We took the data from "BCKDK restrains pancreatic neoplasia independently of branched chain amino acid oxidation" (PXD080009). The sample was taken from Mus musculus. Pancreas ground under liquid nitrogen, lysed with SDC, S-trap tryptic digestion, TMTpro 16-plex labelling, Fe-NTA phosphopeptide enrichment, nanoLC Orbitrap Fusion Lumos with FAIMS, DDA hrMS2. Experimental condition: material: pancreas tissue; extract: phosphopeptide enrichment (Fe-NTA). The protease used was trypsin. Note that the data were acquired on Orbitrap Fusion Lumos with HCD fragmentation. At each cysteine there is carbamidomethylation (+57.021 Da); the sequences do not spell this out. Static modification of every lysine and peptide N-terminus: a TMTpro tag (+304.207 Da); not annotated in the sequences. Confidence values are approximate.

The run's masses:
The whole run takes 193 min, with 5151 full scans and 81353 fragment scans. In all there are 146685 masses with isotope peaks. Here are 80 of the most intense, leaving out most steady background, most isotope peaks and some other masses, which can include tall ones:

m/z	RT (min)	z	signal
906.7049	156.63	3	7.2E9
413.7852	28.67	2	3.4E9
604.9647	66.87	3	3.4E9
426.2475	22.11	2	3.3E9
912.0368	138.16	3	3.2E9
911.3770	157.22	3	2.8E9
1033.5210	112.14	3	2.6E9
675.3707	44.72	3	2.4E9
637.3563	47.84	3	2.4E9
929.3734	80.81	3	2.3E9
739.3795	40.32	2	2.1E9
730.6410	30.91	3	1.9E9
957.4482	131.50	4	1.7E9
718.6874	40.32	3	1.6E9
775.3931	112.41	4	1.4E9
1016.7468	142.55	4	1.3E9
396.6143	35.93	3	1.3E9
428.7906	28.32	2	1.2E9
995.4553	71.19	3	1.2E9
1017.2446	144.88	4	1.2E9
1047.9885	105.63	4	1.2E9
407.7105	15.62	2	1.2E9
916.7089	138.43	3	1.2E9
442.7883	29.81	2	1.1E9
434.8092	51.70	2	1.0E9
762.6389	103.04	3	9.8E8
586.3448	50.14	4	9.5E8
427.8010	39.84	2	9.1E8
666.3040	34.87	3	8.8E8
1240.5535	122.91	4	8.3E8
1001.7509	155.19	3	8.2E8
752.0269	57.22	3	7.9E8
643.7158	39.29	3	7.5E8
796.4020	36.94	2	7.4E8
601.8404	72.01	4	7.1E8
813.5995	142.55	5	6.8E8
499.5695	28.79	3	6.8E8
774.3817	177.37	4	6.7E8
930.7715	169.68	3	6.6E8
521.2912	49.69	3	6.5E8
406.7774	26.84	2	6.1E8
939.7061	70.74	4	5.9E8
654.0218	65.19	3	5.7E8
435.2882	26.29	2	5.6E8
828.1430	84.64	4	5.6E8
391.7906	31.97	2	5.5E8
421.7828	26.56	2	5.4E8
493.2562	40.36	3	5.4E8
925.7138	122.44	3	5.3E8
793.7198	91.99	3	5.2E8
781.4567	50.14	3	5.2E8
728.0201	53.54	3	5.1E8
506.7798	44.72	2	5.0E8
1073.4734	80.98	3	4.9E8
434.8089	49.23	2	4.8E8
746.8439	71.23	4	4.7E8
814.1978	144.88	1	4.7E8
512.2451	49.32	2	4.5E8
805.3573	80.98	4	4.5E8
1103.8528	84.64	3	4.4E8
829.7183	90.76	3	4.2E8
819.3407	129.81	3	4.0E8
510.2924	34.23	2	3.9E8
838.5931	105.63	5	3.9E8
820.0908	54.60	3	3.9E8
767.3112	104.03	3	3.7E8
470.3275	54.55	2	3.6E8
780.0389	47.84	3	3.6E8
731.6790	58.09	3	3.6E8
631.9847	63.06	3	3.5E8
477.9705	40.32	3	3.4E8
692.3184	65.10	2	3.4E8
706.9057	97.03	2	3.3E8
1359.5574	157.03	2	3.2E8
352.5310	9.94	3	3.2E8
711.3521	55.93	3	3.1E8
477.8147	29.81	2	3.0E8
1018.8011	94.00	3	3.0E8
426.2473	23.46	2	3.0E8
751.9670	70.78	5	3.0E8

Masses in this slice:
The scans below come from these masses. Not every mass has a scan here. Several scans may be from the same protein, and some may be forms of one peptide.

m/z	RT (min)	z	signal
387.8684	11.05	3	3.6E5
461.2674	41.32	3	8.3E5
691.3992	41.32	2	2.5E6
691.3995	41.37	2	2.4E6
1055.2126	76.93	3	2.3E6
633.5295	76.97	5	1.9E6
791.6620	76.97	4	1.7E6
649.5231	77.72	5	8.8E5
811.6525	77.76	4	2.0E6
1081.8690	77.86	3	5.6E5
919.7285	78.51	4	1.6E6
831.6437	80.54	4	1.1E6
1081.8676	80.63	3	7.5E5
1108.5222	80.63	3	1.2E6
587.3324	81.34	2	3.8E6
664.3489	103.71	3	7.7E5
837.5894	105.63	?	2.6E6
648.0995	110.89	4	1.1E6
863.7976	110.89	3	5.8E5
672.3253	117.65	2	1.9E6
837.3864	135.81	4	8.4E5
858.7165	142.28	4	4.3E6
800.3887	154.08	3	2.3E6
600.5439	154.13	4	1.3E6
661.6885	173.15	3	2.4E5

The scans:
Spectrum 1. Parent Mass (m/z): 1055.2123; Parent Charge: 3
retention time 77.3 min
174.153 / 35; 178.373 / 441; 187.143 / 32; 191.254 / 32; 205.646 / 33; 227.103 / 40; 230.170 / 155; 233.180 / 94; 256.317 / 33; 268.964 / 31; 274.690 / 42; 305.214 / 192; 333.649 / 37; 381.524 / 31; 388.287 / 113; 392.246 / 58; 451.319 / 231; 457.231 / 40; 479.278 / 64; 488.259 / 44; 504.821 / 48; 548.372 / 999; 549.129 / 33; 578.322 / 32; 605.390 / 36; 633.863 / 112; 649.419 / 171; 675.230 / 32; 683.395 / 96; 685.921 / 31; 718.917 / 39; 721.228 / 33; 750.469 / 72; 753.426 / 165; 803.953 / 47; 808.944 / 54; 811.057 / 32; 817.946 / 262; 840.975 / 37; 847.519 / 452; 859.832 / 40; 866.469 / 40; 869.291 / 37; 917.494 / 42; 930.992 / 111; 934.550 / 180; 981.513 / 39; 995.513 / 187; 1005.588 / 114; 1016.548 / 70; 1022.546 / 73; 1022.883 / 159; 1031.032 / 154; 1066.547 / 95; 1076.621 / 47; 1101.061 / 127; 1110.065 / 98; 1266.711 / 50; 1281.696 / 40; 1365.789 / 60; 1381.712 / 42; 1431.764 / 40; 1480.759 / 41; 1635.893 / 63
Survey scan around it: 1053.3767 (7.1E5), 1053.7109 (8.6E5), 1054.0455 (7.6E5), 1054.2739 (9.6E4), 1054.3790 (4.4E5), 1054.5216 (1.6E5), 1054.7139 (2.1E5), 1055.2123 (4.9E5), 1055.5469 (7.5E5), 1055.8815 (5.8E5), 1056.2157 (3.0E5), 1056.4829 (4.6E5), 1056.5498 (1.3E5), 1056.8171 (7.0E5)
Fragment annotation:
451.319  y1
548.372  y2
274.690  y2++
649.419  y3
750.469  y4
847.519  y5
934.550  y6
1005.588  y7
1076.621  y8
1431.764  y11
392.246  b1
479.278  b2
504.821  b4++
1266.711  b6
633.863  b6++
1365.789  b7
683.395  b7++
718.917  b8++
753.426  b9-H3PO4++
817.946  b10-H3PO4++
866.469  b11-H3PO4++
930.992  b12-H3PO4++
995.513  b13-H3PO4++
1031.032  b14-H3PO4++
1066.547  b15-H3PO4++
1110.065  b16-H3PO4++
1022.546  precursor-H3PO4+++
227.103  internal-EP
305.214  cleaved tag
1022.883  precursor-H3PO4+++ 13C
Best match: SSPKEEVAS[+79.9663]EPEEAASPTTPK [confident, 99%]

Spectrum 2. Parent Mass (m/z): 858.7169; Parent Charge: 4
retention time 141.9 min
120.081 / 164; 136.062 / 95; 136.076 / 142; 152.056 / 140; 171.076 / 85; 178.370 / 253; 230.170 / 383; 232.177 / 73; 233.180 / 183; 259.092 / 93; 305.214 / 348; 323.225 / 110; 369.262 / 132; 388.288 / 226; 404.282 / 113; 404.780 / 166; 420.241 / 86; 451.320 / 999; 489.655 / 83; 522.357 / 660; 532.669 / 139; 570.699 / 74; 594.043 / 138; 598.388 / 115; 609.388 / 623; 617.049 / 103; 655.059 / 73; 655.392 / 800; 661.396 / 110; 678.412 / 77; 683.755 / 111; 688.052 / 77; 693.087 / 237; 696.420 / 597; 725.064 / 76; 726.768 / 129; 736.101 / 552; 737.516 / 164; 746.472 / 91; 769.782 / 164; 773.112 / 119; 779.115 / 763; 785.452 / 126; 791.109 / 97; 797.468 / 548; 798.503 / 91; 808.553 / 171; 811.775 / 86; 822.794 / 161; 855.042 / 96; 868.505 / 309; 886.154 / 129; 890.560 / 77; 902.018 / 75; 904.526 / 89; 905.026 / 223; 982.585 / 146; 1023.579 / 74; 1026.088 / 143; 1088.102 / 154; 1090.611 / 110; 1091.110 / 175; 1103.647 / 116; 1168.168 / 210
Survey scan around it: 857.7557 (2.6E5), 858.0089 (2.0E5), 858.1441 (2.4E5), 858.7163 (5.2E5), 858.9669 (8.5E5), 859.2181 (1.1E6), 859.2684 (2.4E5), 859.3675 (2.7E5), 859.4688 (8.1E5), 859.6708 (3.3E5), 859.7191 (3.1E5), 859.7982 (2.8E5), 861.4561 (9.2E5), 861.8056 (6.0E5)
Fragment annotation:
451.320  y1
522.357  y2
609.388  y3
696.420  y4
797.468  y5
868.505  y6
737.516  b1
369.262  b1++
808.553  b2
404.780  b2++
489.655  b5+++
798.503  b6++
532.669  b6+++
855.042  b7++
890.560  b8++
594.043  b8+++
688.052  b10+++
811.775  b13+++
678.412  y4-H2O
982.585  b10-H3PO4++
1103.647  b12-H3PO4++
1168.168  b13-H3PO4++
259.092  internal-EE
305.214  cleaved tag
Best match: KAPKEELAS[+79.9663]DLEEMATSSAK [confident, 99%]

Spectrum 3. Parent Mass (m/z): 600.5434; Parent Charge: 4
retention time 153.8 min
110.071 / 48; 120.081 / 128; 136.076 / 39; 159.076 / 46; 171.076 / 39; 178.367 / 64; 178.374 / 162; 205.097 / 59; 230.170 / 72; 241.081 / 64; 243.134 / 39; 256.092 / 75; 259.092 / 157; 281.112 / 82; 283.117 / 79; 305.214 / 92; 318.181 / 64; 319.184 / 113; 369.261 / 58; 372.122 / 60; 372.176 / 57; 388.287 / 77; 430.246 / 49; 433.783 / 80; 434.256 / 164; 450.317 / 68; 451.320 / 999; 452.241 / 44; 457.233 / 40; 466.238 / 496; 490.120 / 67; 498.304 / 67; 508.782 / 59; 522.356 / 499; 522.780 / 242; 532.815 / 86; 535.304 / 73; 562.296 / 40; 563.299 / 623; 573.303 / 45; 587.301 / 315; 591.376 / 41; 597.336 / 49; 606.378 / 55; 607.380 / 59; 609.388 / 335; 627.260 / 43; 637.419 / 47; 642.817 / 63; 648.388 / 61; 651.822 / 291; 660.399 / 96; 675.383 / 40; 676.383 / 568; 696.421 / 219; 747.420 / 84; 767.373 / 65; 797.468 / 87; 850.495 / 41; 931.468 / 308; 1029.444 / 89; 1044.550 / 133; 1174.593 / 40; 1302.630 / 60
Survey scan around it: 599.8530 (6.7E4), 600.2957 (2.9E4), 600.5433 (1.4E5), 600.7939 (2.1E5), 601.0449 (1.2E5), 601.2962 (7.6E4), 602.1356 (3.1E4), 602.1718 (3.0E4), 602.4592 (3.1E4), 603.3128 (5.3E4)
Relative to scan 2, the neutral mass is about 1032.69 Da lighter. Recurring here: that scan's y1, y2, y3, y4 and y5.
Fragment annotation:
451.320  y1
522.356  y2
609.388  y3
696.421  y4
797.468  y5
434.256  b1
563.299  b2
676.383  b3
747.420  b4
1029.444  b6
591.376  y3-H2O
850.495  y6-H2O
931.468  b6-H3PO4
1044.550  b7-H3PO4
1302.630  b9-H3PO4
535.304  a2
648.388  a3
159.076  internal-SA
241.081  internal-EE-H2O
243.134  internal-EL
259.092  internal-EE
372.176  internal-LEE
305.214  cleaved tag
Best match: EELAS[+79.9663]DLEEMATSSAK [confident, 99%]

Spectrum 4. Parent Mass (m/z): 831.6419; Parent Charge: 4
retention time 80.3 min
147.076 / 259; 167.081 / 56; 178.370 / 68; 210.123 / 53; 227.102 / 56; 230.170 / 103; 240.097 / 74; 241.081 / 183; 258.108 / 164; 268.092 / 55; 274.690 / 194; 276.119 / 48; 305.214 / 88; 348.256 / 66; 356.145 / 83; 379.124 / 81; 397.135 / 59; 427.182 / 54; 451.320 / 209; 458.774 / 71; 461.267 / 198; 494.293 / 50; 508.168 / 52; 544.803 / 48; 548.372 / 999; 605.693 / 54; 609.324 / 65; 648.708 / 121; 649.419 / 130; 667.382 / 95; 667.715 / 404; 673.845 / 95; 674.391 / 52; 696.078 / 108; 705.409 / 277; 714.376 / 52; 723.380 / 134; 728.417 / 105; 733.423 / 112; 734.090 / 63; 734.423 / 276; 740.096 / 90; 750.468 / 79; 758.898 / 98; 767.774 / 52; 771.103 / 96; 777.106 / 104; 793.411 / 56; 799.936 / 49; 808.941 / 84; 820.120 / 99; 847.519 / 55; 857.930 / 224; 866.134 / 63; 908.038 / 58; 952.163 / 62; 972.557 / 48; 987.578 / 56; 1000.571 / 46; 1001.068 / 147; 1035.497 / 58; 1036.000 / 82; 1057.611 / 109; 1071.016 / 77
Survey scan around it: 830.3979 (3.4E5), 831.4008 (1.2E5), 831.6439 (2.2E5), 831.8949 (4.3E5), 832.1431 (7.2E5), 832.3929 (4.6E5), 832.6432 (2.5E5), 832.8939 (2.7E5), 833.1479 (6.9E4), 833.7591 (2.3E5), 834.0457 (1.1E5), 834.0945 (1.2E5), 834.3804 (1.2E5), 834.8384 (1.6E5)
Compared with scan 1, the neutral mass is about 159.92 Da heavier. The peaks in common include scan 1's y1, y2, y2++, y3, y4 and y5.
Fragment annotation:
451.320  y1
548.372  y2
274.690  y2++
649.419  y3
750.468  y4
847.519  y5
544.803  b4++
609.324  b5++
673.845  b6++
723.380  b7++
758.898  b8++
458.774  y6-H3PO4++
987.578  y7-H3PO4
494.293  y7-H3PO4++
461.267  b2-H3PO4
674.391  b7-H3PO4++
714.376  b7-H2O++
793.411  b9-H3PO4++
857.930  b10-H3PO4++
1035.497  b13-H3PO4++
1071.016  b14-H3PO4++
227.102  internal-EP
356.145  internal-EPE
427.182  internal-PEEA
305.214  cleaved tag
1036.000  b13-H3PO4++ 13C
Best match: SS[+79.9663]PKEEVAS[+79.9663]EPEEAAS[+79.9663]PTTPK [probable, 90%] / S[+79.9663]SPKEEVAS[+79.9663]EPEEAAS[+79.9663]PTTPK [unlikely, 10%]
These differ only in where the modification sits.

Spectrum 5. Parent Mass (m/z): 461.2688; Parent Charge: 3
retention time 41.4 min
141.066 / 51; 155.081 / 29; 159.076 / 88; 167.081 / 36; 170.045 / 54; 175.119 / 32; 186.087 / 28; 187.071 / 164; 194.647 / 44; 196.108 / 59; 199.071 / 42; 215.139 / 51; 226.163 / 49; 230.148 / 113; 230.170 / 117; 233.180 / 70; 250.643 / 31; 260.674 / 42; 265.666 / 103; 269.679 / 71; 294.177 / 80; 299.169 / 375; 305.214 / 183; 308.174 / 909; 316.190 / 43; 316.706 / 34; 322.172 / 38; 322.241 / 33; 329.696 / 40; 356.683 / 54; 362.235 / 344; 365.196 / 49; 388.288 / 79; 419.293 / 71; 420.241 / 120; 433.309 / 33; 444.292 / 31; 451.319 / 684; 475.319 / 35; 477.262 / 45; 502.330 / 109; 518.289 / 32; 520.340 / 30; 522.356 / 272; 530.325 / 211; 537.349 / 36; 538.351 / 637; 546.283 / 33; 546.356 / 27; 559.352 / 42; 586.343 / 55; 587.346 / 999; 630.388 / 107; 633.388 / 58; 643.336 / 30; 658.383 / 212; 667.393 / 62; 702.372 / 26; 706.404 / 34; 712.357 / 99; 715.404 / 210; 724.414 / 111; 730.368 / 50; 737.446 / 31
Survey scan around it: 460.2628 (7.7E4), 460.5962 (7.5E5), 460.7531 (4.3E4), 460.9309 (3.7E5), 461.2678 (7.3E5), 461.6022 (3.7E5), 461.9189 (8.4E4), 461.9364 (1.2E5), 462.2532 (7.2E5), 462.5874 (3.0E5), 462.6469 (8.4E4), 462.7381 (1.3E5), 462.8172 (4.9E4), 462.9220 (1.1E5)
Fragment annotation:
451.319  y1
226.163  y1++
538.351  y2
269.679  y2++
667.393  y3
724.414  y4
362.235  b1
530.325  b3
587.346  b4
658.383  b5
715.404  b6
433.309  y1-H2O
520.340  y2-H2O
260.674  y2-H2O++
706.404  y4-H2O
502.330  a3
559.352  a4
630.388  a5
159.076  internal-GE-CO
186.087  internal-GAG
187.071  internal-GE
305.214  cleaved tag
Best match: GPAGAGESK [confident, 99%]

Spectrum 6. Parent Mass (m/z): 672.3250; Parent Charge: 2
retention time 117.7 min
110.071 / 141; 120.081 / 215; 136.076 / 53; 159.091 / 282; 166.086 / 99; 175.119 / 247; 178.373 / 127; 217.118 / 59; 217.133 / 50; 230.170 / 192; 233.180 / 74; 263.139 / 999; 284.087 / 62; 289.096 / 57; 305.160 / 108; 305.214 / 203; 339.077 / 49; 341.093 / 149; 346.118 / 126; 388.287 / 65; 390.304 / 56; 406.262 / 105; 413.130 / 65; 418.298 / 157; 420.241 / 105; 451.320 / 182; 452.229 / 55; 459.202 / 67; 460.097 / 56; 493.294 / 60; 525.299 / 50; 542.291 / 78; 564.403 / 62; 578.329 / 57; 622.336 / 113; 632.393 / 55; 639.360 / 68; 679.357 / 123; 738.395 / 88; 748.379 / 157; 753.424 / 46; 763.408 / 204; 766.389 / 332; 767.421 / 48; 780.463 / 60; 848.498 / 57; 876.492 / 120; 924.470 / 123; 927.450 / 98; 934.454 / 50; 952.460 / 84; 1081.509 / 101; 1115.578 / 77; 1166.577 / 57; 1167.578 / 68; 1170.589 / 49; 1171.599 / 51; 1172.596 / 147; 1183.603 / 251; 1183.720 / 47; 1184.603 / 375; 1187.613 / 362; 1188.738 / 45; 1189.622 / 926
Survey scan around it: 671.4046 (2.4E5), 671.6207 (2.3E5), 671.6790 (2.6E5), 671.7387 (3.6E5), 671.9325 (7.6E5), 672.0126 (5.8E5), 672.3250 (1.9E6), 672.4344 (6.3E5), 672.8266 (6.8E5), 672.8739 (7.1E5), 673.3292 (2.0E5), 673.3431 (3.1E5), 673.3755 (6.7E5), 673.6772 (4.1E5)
Fragment annotation:
166.086  y1
263.139  y2
406.262  b1
493.294  b2
622.336  b3
679.357  b4
766.389  b5
952.460  b6
1081.509  b7
748.379  b5-H2O
934.454  b6-H2O
738.395  a5
924.470  a6
120.081  imm F
159.091  imm W
305.214  cleaved tag
Best match: TSEGSWEPF [confident, 99%]

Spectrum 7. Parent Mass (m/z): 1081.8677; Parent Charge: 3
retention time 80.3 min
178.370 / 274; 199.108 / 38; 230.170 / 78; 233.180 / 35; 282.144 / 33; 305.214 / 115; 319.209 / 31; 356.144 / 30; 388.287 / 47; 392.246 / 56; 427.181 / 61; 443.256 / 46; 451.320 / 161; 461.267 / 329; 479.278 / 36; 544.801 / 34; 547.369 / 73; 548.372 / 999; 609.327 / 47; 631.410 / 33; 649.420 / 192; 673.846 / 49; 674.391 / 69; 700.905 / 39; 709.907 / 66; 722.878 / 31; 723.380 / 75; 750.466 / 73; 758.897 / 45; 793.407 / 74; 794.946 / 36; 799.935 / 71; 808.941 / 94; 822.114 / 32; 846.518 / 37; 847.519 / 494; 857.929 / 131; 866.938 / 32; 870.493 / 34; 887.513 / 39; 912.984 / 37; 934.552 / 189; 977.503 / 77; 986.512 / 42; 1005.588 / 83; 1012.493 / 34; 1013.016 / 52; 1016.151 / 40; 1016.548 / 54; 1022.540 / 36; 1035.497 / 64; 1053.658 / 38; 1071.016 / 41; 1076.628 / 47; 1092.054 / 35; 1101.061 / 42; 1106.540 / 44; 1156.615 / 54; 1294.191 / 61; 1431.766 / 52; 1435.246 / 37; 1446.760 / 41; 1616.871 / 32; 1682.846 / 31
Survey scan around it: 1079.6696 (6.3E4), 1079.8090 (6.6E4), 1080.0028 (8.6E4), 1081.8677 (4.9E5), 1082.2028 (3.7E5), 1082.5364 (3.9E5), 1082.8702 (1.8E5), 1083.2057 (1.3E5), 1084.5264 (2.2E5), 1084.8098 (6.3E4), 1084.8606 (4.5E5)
Against scan 4, the neutral mass is about 79.96 Da lighter. Shared peaks include scan 4's b6++, b7++, b8++, y1, y2, y3, y4 and y5.
Fragment annotation:
451.320  y1
548.372  y2
649.420  y3
750.466  y4
847.519  y5
934.552  y6
1005.588  y7
1076.628  y8
1431.766  y11
392.246  b1
544.801  b4++
609.327  b5++
673.846  b6++
723.380  b7++
758.897  b8++
631.410  y3-H2O
1294.191  y19-H3PO4++
461.267  b2-H3PO4
674.391  b7-H3PO4++
709.907  b8-H3PO4++
793.407  b9-H3PO4++
857.929  b10-H3PO4++
1035.497  b13-H3PO4++
1071.016  b14-H3PO4++
1106.540  b15-H3PO4++
199.108  internal-PT
356.144  internal-EPE
427.181  internal-PEEA
887.513  internal-PKEEV
305.214  cleaved tag
Best match: SS[+79.9663]PKEEVAS[+79.9663]EPEEAASPTTPK [confident, 98%]

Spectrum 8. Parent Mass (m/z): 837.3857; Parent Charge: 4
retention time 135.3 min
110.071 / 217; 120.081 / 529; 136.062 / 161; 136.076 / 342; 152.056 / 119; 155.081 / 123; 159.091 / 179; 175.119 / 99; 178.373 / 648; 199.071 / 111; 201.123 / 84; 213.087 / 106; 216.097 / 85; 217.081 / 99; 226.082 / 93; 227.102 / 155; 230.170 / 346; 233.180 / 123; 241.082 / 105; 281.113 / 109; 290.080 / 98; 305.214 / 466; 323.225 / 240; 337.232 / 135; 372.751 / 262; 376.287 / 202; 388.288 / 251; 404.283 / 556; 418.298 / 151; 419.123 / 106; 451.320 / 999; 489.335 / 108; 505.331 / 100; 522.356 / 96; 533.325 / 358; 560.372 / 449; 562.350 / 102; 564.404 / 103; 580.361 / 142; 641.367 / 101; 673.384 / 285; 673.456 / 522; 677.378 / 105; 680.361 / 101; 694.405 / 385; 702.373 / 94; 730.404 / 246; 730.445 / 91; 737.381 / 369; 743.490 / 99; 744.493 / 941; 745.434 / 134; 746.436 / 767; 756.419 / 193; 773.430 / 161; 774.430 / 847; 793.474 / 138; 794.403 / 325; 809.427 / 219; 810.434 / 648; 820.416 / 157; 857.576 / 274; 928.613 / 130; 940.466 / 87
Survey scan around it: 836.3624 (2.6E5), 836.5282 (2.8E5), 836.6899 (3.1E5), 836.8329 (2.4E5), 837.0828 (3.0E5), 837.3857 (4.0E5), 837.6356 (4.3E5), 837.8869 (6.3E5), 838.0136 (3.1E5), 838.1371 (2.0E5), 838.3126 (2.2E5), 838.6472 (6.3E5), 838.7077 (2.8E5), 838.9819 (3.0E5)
Fragment annotation:
451.320  y1
580.361  y2
694.405  y3
793.474  y4
418.298  b1
489.335  b2
560.372  b3
673.456  b4
744.493  b5
857.576  b6
928.613  b7
562.350  y2-H2O
677.378  y3-NH3
419.123  internal-EEC
305.214  cleaved tag
Best match: LAALALASSENSS[+79.9663]T[+79.9663]PEECEEVNEK [unlikely, 20%] / LAALALASSENS[+79.9663]ST[+79.9663]PEECEEVNEK [unlikely, 15%] / LAALALAS[+79.9663]SENSST[+79.9663]PEECEEVNEK [unlikely, 10%] / LAALALAS[+79.9663]S[+79.9663]ENSSTPEECEEVNEK [unlikely, 10%]
These differ only in where the modification sits.

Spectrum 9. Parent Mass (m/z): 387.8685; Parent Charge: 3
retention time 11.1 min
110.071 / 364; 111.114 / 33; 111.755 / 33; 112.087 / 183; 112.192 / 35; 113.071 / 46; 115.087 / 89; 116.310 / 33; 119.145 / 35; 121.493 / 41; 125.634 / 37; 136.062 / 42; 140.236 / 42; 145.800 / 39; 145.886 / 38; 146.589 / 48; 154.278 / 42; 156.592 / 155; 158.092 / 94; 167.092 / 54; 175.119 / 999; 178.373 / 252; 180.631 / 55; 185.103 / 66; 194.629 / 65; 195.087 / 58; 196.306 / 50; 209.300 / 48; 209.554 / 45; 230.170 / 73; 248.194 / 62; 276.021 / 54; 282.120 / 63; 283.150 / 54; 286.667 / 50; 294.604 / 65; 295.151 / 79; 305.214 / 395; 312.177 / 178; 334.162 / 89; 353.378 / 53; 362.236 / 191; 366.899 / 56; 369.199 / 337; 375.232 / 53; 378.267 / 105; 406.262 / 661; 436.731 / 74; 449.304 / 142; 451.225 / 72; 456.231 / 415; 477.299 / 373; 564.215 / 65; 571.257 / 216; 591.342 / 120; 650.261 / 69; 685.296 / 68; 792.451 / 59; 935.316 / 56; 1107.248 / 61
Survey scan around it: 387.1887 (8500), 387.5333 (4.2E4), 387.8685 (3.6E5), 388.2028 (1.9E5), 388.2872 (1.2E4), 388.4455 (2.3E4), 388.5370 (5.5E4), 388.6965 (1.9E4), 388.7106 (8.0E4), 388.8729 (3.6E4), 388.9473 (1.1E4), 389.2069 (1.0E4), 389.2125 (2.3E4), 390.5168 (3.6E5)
Fragment annotation:
175.119  y1
312.177  y2
156.592  y2++
369.199  y3
185.103  y3++
456.231  y4
571.257  y5
685.296  y6
406.262  b1
477.299  b2
591.342  b3
158.092  y1-NH3
295.151  y2-NH3
378.267  a1
449.304  a2
167.092  internal-GH-CO
195.087  internal-GH
282.120  internal-SGH
110.071  imm H
112.087  imm R-NH3
305.214  cleaved tag
Best match: TANDSGHR [confident, 99%]

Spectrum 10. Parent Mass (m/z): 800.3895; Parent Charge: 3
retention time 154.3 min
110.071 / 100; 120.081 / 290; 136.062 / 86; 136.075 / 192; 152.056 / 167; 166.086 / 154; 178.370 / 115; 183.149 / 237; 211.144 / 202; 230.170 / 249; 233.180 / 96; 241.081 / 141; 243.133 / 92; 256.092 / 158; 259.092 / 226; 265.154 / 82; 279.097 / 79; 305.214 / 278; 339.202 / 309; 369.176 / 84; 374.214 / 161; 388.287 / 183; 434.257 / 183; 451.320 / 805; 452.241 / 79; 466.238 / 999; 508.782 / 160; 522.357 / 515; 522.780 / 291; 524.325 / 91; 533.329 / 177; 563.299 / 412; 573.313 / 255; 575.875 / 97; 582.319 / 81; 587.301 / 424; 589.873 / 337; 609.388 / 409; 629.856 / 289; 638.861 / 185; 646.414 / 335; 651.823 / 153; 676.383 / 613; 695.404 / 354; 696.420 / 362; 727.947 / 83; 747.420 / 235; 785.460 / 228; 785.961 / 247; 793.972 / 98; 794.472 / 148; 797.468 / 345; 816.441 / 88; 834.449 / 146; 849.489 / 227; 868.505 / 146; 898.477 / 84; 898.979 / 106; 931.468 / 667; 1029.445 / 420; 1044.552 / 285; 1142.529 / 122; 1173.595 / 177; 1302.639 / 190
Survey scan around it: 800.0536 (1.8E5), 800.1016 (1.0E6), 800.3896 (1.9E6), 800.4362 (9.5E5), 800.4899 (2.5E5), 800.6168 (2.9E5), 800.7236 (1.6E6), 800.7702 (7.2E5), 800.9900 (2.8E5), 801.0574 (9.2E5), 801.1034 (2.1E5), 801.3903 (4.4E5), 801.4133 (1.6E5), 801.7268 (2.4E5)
The same neutral mass as scan 3, at another charge. Shared peaks include scan 3's b3, b4, b6, y1, y2, y3, y4 and y5.
Fragment annotation:
451.320  y1
522.357  y2
609.388  y3
696.420  y4
797.468  y5
868.505  y6
434.257  b1
563.299  b2
676.383  b3
747.420  b4
1029.445  b6
1142.529  b7
816.441  b5-H3PO4
931.468  b6-H3PO4
1044.552  b7-H3PO4
1173.595  b8-H3PO4
1302.639  b9-H3PO4
305.214  cleaved tag
Best match: EELAS[+79.9663]DLEEMATSSAK [confident, 99%]

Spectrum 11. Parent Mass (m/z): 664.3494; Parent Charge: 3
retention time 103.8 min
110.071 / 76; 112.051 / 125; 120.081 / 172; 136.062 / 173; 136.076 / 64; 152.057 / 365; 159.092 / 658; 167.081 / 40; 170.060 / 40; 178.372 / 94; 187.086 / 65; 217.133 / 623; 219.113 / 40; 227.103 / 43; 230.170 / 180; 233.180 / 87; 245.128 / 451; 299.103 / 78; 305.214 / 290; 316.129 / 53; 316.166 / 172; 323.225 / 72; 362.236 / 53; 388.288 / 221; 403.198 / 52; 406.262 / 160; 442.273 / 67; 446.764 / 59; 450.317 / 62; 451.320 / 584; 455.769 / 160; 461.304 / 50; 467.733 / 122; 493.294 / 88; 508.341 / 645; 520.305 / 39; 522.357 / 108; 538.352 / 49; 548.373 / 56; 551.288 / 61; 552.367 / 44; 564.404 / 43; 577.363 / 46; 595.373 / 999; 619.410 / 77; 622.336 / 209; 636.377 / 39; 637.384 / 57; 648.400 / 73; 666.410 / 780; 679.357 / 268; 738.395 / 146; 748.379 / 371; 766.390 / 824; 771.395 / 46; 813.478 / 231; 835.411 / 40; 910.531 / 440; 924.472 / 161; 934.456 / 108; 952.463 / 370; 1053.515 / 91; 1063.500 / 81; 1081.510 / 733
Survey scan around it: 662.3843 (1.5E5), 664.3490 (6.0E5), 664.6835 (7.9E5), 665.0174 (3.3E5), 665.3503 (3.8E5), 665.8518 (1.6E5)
Against scan 6, this peptide measures about 647.39 Da heavier. The peaks in common include scan 6's b1, b2, b3, b4, b5, b6 and b7. Moved by the same mass: scan 6's y1 to 813.478 (y5 here), y2 to 910.531 (y6 here).
Fragment annotation:
451.320  y1
508.341  y2
595.373  y3
666.410  y4
813.478  y5
910.531  y6
455.769  y6++
406.262  b1
493.294  b2
622.336  b3
679.357  b4
766.390  b5
952.463  b6
1081.510  b7
577.363  y3-H2O
648.400  y4-H2O
446.764  y6-H2O++
748.379  b5-H2O
934.456  b6-H2O
1063.500  b7-H2O
738.395  a5
924.472  a6
1053.515  a7
217.133  internal-PF-CO
219.113  internal-FA
227.103  internal-EP
245.128  internal-PF
316.129  internal-WE
316.166  internal-PFA
403.198  internal-PFAS
120.081  imm F
159.092  imm W
305.214  cleaved tag
Best match: TSEGSWEPFASGK [confident, 99%]

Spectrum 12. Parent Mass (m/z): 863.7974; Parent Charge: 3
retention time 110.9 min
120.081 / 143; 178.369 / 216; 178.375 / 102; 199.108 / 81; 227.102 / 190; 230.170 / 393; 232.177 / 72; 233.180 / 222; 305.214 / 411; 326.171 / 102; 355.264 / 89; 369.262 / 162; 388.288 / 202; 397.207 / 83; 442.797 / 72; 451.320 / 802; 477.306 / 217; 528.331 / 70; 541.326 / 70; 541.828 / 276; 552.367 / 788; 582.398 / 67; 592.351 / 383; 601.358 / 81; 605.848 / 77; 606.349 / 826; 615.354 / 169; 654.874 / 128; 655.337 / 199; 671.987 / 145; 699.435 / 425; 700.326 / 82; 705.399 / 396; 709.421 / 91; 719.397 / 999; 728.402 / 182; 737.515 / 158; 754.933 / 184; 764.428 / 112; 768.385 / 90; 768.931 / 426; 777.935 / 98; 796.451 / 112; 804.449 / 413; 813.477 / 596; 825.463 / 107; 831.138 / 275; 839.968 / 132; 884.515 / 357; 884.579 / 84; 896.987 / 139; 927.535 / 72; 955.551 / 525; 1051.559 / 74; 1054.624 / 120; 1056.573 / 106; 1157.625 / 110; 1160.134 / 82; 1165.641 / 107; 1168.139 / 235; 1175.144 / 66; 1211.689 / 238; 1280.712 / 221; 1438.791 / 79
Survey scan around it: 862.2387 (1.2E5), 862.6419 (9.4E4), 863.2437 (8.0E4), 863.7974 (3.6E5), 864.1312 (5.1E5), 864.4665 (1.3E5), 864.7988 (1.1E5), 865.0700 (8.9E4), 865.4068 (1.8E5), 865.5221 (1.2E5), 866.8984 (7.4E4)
Fragment annotation:
451.320  y1
552.367  y2
699.435  y3
813.477  y4
884.515  y5
955.551  y6
1054.624  y7
1280.712  y9
737.515  b1
369.262  b1++
884.579  b2
442.797  b2++
655.337  b5++
768.385  b7++
796.451  y4-NH3
477.306  b3-H3PO4++
541.828  b4-H3PO4++
1211.689  b5-H3PO4
606.349  b5-H3PO4++
654.874  b6-H3PO4++
719.397  b7-H3PO4++
768.931  b8-H3PO4++
804.449  b9-H3PO4++
839.968  b10-H3PO4++
896.987  b11-H3PO4++
831.138  precursor-H3PO4+++
199.108  internal-EP-CO
227.102  internal-EP
326.171  internal-PEV
397.207  internal-PEVA
120.081  imm F
305.214  cleaved tag
Best match: KFS[+79.9663]EEPEVAANFTK [confident, 99%]

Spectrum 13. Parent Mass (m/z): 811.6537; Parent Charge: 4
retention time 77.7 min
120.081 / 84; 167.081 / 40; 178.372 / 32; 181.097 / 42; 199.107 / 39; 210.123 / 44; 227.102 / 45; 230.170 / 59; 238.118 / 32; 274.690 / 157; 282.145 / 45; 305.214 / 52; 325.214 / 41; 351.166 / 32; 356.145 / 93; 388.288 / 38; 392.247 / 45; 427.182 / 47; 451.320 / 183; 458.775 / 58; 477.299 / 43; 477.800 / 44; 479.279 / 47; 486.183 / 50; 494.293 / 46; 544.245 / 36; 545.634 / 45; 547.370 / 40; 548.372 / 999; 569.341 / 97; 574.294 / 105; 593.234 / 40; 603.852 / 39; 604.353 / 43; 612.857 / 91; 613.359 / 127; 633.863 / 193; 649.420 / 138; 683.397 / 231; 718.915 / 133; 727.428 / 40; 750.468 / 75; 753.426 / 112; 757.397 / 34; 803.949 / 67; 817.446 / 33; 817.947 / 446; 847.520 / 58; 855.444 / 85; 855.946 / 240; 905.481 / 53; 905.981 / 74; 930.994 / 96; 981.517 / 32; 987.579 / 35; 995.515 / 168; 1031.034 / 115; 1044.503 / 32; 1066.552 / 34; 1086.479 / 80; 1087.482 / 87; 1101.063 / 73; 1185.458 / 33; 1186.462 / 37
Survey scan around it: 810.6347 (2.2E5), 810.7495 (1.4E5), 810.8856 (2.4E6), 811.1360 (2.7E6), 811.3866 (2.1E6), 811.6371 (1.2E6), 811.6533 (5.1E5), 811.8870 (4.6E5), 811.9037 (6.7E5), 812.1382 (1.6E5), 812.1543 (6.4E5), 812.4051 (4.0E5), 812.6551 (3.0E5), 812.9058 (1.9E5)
Same neutral mass as scan 7, at another charge, but 3 min earlier. A modification may sit on another residue here, which would move the fragments between the two sites. The peaks in common include that scan's b1, y1, y2, y3, y4 and y5.
Fragment annotation:
451.320  y1
548.372  y2
274.690  y2++
649.420  y3
325.214  y3++
750.468  y4
847.520  y5
392.247  b1
479.279  b2
569.341  b5++
633.863  b6++
683.397  b7++
718.915  b8++
1044.503  b13++
458.775  y6-H3PO4++
987.579  y7-H3PO4
494.293  y7-H3PO4++
753.426  b9-H3PO4++
817.947  b10-H3PO4++
930.994  b12-H3PO4++
995.515  b13-H3PO4++
1031.034  b14-H3PO4++
1066.552  b15-H3PO4++
181.097  internal-PT-H2O
199.107  internal-PT
227.102  internal-EP
356.145  internal-EPE
427.182  internal-PEEA
305.214  cleaved tag
Best match: SSPKEEVAS[+79.9663]EPEEAAS[+79.9663]PTTPK [confident, 99%]

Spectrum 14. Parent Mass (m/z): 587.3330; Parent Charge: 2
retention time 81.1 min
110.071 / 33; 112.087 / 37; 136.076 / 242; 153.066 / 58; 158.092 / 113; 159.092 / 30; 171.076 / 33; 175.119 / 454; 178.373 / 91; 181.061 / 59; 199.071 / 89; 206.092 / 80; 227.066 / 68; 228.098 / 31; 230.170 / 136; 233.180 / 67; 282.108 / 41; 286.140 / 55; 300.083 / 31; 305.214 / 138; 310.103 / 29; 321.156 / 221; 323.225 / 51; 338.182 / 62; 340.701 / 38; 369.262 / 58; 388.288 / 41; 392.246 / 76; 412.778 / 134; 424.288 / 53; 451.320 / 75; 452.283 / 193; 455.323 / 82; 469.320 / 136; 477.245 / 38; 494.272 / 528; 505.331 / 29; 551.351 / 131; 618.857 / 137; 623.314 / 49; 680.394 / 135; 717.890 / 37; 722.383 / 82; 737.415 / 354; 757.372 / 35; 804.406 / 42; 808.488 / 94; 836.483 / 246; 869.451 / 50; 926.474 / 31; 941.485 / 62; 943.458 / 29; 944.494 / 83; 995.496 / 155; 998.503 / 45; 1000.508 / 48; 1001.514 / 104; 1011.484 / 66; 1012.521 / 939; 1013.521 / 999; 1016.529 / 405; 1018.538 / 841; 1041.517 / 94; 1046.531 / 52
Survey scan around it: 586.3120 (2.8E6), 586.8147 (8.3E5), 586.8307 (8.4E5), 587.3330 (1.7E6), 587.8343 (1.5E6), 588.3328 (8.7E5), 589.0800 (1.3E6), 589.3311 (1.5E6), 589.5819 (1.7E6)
Fragment annotation:
175.119  y1
338.182  y2
494.272  y4
623.314  y5
722.383  y6
452.283  b1
551.351  b2
680.394  b3
737.415  b4
836.483  b5
158.092  y1-NH3
321.156  y2-NH3
477.245  y4-NH3
424.288  a1
808.488  a5
286.140  internal-VEG
112.087  imm R-NH3
136.076  imm Y
305.214  cleaved tag
Best match: FVEGVYR [confident, 99%]

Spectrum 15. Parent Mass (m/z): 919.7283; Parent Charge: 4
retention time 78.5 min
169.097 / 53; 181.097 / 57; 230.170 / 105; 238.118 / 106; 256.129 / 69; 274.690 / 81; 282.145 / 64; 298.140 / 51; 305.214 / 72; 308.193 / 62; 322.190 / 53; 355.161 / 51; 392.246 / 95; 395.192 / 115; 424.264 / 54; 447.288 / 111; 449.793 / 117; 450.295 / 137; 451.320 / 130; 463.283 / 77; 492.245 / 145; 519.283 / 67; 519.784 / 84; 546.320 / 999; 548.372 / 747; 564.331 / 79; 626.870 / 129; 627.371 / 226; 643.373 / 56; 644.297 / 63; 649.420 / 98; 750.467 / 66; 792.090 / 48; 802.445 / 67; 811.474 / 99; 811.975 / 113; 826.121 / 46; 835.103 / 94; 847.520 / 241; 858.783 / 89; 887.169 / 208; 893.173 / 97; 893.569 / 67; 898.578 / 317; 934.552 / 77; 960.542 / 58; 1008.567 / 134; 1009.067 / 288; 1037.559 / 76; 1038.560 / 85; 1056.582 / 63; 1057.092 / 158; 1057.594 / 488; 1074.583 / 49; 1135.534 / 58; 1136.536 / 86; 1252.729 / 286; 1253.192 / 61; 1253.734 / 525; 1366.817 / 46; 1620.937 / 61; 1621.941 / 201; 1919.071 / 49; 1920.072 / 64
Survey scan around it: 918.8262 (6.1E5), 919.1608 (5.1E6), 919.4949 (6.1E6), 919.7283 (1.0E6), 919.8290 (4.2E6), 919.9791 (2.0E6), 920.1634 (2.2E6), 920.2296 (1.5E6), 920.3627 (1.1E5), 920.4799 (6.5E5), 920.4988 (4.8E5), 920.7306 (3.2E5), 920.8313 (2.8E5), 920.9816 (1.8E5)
Relative to scan 4, this peptide measures about 352.35 Da heavier. Shared peaks include that scan's y1, y2, y2++, y3, y4 and y5.
Fragment annotation:
451.320  y1
548.372  y2
274.690  y2++
649.420  y3
750.467  y4
847.520  y5
424.264  y5++
934.552  y6
893.569  b3-H3PO4
447.288  b3-H3PO4++
305.214  cleaved tag
Best match: KSS[+79.9663]PKEEVAS[+79.9663]EPEEAASPTTPK [likely, 70%] / KS[+79.9663]SPKEEVAS[+79.9663]EPEEAASPTTPK [unlikely, 15%] / KSS[+79.9663]PKEEVASEPEEAAS[+79.9663]PTTPK [unlikely, 5%]
These differ only in where the modification sits.

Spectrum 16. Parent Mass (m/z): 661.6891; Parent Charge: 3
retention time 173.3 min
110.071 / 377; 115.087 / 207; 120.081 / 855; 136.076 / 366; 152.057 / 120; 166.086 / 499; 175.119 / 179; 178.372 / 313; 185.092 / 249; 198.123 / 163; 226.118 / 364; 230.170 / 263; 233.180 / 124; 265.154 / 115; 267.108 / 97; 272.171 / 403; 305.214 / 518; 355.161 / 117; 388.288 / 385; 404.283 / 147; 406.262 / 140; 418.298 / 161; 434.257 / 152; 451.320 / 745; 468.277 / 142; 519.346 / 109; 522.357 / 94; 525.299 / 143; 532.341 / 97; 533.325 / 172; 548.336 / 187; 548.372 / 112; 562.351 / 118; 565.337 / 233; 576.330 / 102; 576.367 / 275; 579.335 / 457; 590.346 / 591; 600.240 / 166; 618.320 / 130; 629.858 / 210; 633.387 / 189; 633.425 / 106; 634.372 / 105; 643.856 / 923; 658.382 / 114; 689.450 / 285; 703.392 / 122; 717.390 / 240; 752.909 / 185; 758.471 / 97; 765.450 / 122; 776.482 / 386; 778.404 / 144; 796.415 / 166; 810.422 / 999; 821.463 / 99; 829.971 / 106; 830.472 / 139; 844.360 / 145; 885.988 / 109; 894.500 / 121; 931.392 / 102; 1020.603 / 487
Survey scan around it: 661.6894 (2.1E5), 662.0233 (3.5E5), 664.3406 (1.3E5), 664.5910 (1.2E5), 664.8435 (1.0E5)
Fragment annotation:
166.086  y1
265.154  y2
406.262  b1
519.346  b2
576.367  b3
689.450  b4
776.482  b5
1020.603  b7
579.335  b8++
643.856  b9++
717.390  b10++
752.909  b11++
810.422  b12++
758.471  b5-H2O
548.372  a3
185.092  internal-SP
267.108  internal-HE
110.071  imm H
120.081  imm F
305.214  cleaved tag
Best match: TLGISPFHEFADVVF [confident, 99%]

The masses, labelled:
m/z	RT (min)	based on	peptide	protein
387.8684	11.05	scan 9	TANDSGHR	Ttr
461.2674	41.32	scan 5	GPAGAGESK	Ttr
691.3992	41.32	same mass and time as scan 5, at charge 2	GPAGAGESK	Ttr
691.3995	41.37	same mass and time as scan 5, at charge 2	GPAGAGESK	Ttr
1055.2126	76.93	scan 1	SSPKEEVAS[+79.9663]EPEEAASPTTPK	Nop56
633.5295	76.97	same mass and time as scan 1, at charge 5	SSPKEEVAS[+79.9663]EPEEAASPTTPK	Nop56
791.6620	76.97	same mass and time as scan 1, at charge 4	SSPKEEVAS[+79.9663]EPEEAASPTTPK	Nop56
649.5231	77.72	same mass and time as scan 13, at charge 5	SSPKEEVAS[+79.9663]EPEEAAS[+79.9663]PTTPK	Nop56
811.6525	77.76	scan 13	SSPKEEVAS[+79.9663]EPEEAAS[+79.9663]PTTPK	Nop56
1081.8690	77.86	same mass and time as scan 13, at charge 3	SSPKEEVAS[+79.9663]EPEEAAS[+79.9663]PTTPK	Nop56
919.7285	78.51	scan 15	KSS[+79.9663]PKEEVAS[+79.9663]EPEEAASPTTPK (site uncertain)	Nop56
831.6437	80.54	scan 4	SS[+79.9663]PKEEVAS[+79.9663]EPEEAAS[+79.9663]PTTPK (site uncertain)	Nop56
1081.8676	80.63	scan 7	SS[+79.9663]PKEEVAS[+79.9663]EPEEAASPTTPK	Nop56
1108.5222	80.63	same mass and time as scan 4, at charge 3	SS[+79.9663]PKEEVAS[+79.9663]EPEEAAS[+79.9663]PTTPK (site uncertain)	Nop56
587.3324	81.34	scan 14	FVEGVYR	Ttr
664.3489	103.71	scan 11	TSEGSWEPFASGK	Ttr
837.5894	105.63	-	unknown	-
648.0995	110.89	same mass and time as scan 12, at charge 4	KFS[+79.9663]EEPEVAANFTK	Nop56
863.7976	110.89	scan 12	KFS[+79.9663]EEPEVAANFTK	Nop56
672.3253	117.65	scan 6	TSEGSWEPF	Ttr
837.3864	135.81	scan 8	LAALALASSENSS[+79.9663]T[+79.9663]PEECEEVNEK (only a guess)	Nop56, if the peptide is right
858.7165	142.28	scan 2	KAPKEELAS[+79.9663]DLEEMATSSAK	Nop56
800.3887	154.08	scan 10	EELAS[+79.9663]DLEEMATSSAK	Nop56
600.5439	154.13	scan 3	EELAS[+79.9663]DLEEMATSSAK	Nop56
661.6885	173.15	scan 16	TLGISPFHEFADVVF	Ttr

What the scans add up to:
- Scans 1, 2, 3, 4, 7, 10, 12, 13 and 15: 5 peptides of Nucleolar protein 56 (Nop56, Q9D6Z1). These scans cover residues 505-524, 527-548 and 552-565 of its 580 residues. Scan 8 may belong here too.
- Scans 5, 6, 9, 11, 14 and 16: 6 peptides of Transthyretin (Ttr, P07309). These scans cover residues 21-29, 56-68, 84-90 and 101-123 of its 147 residues.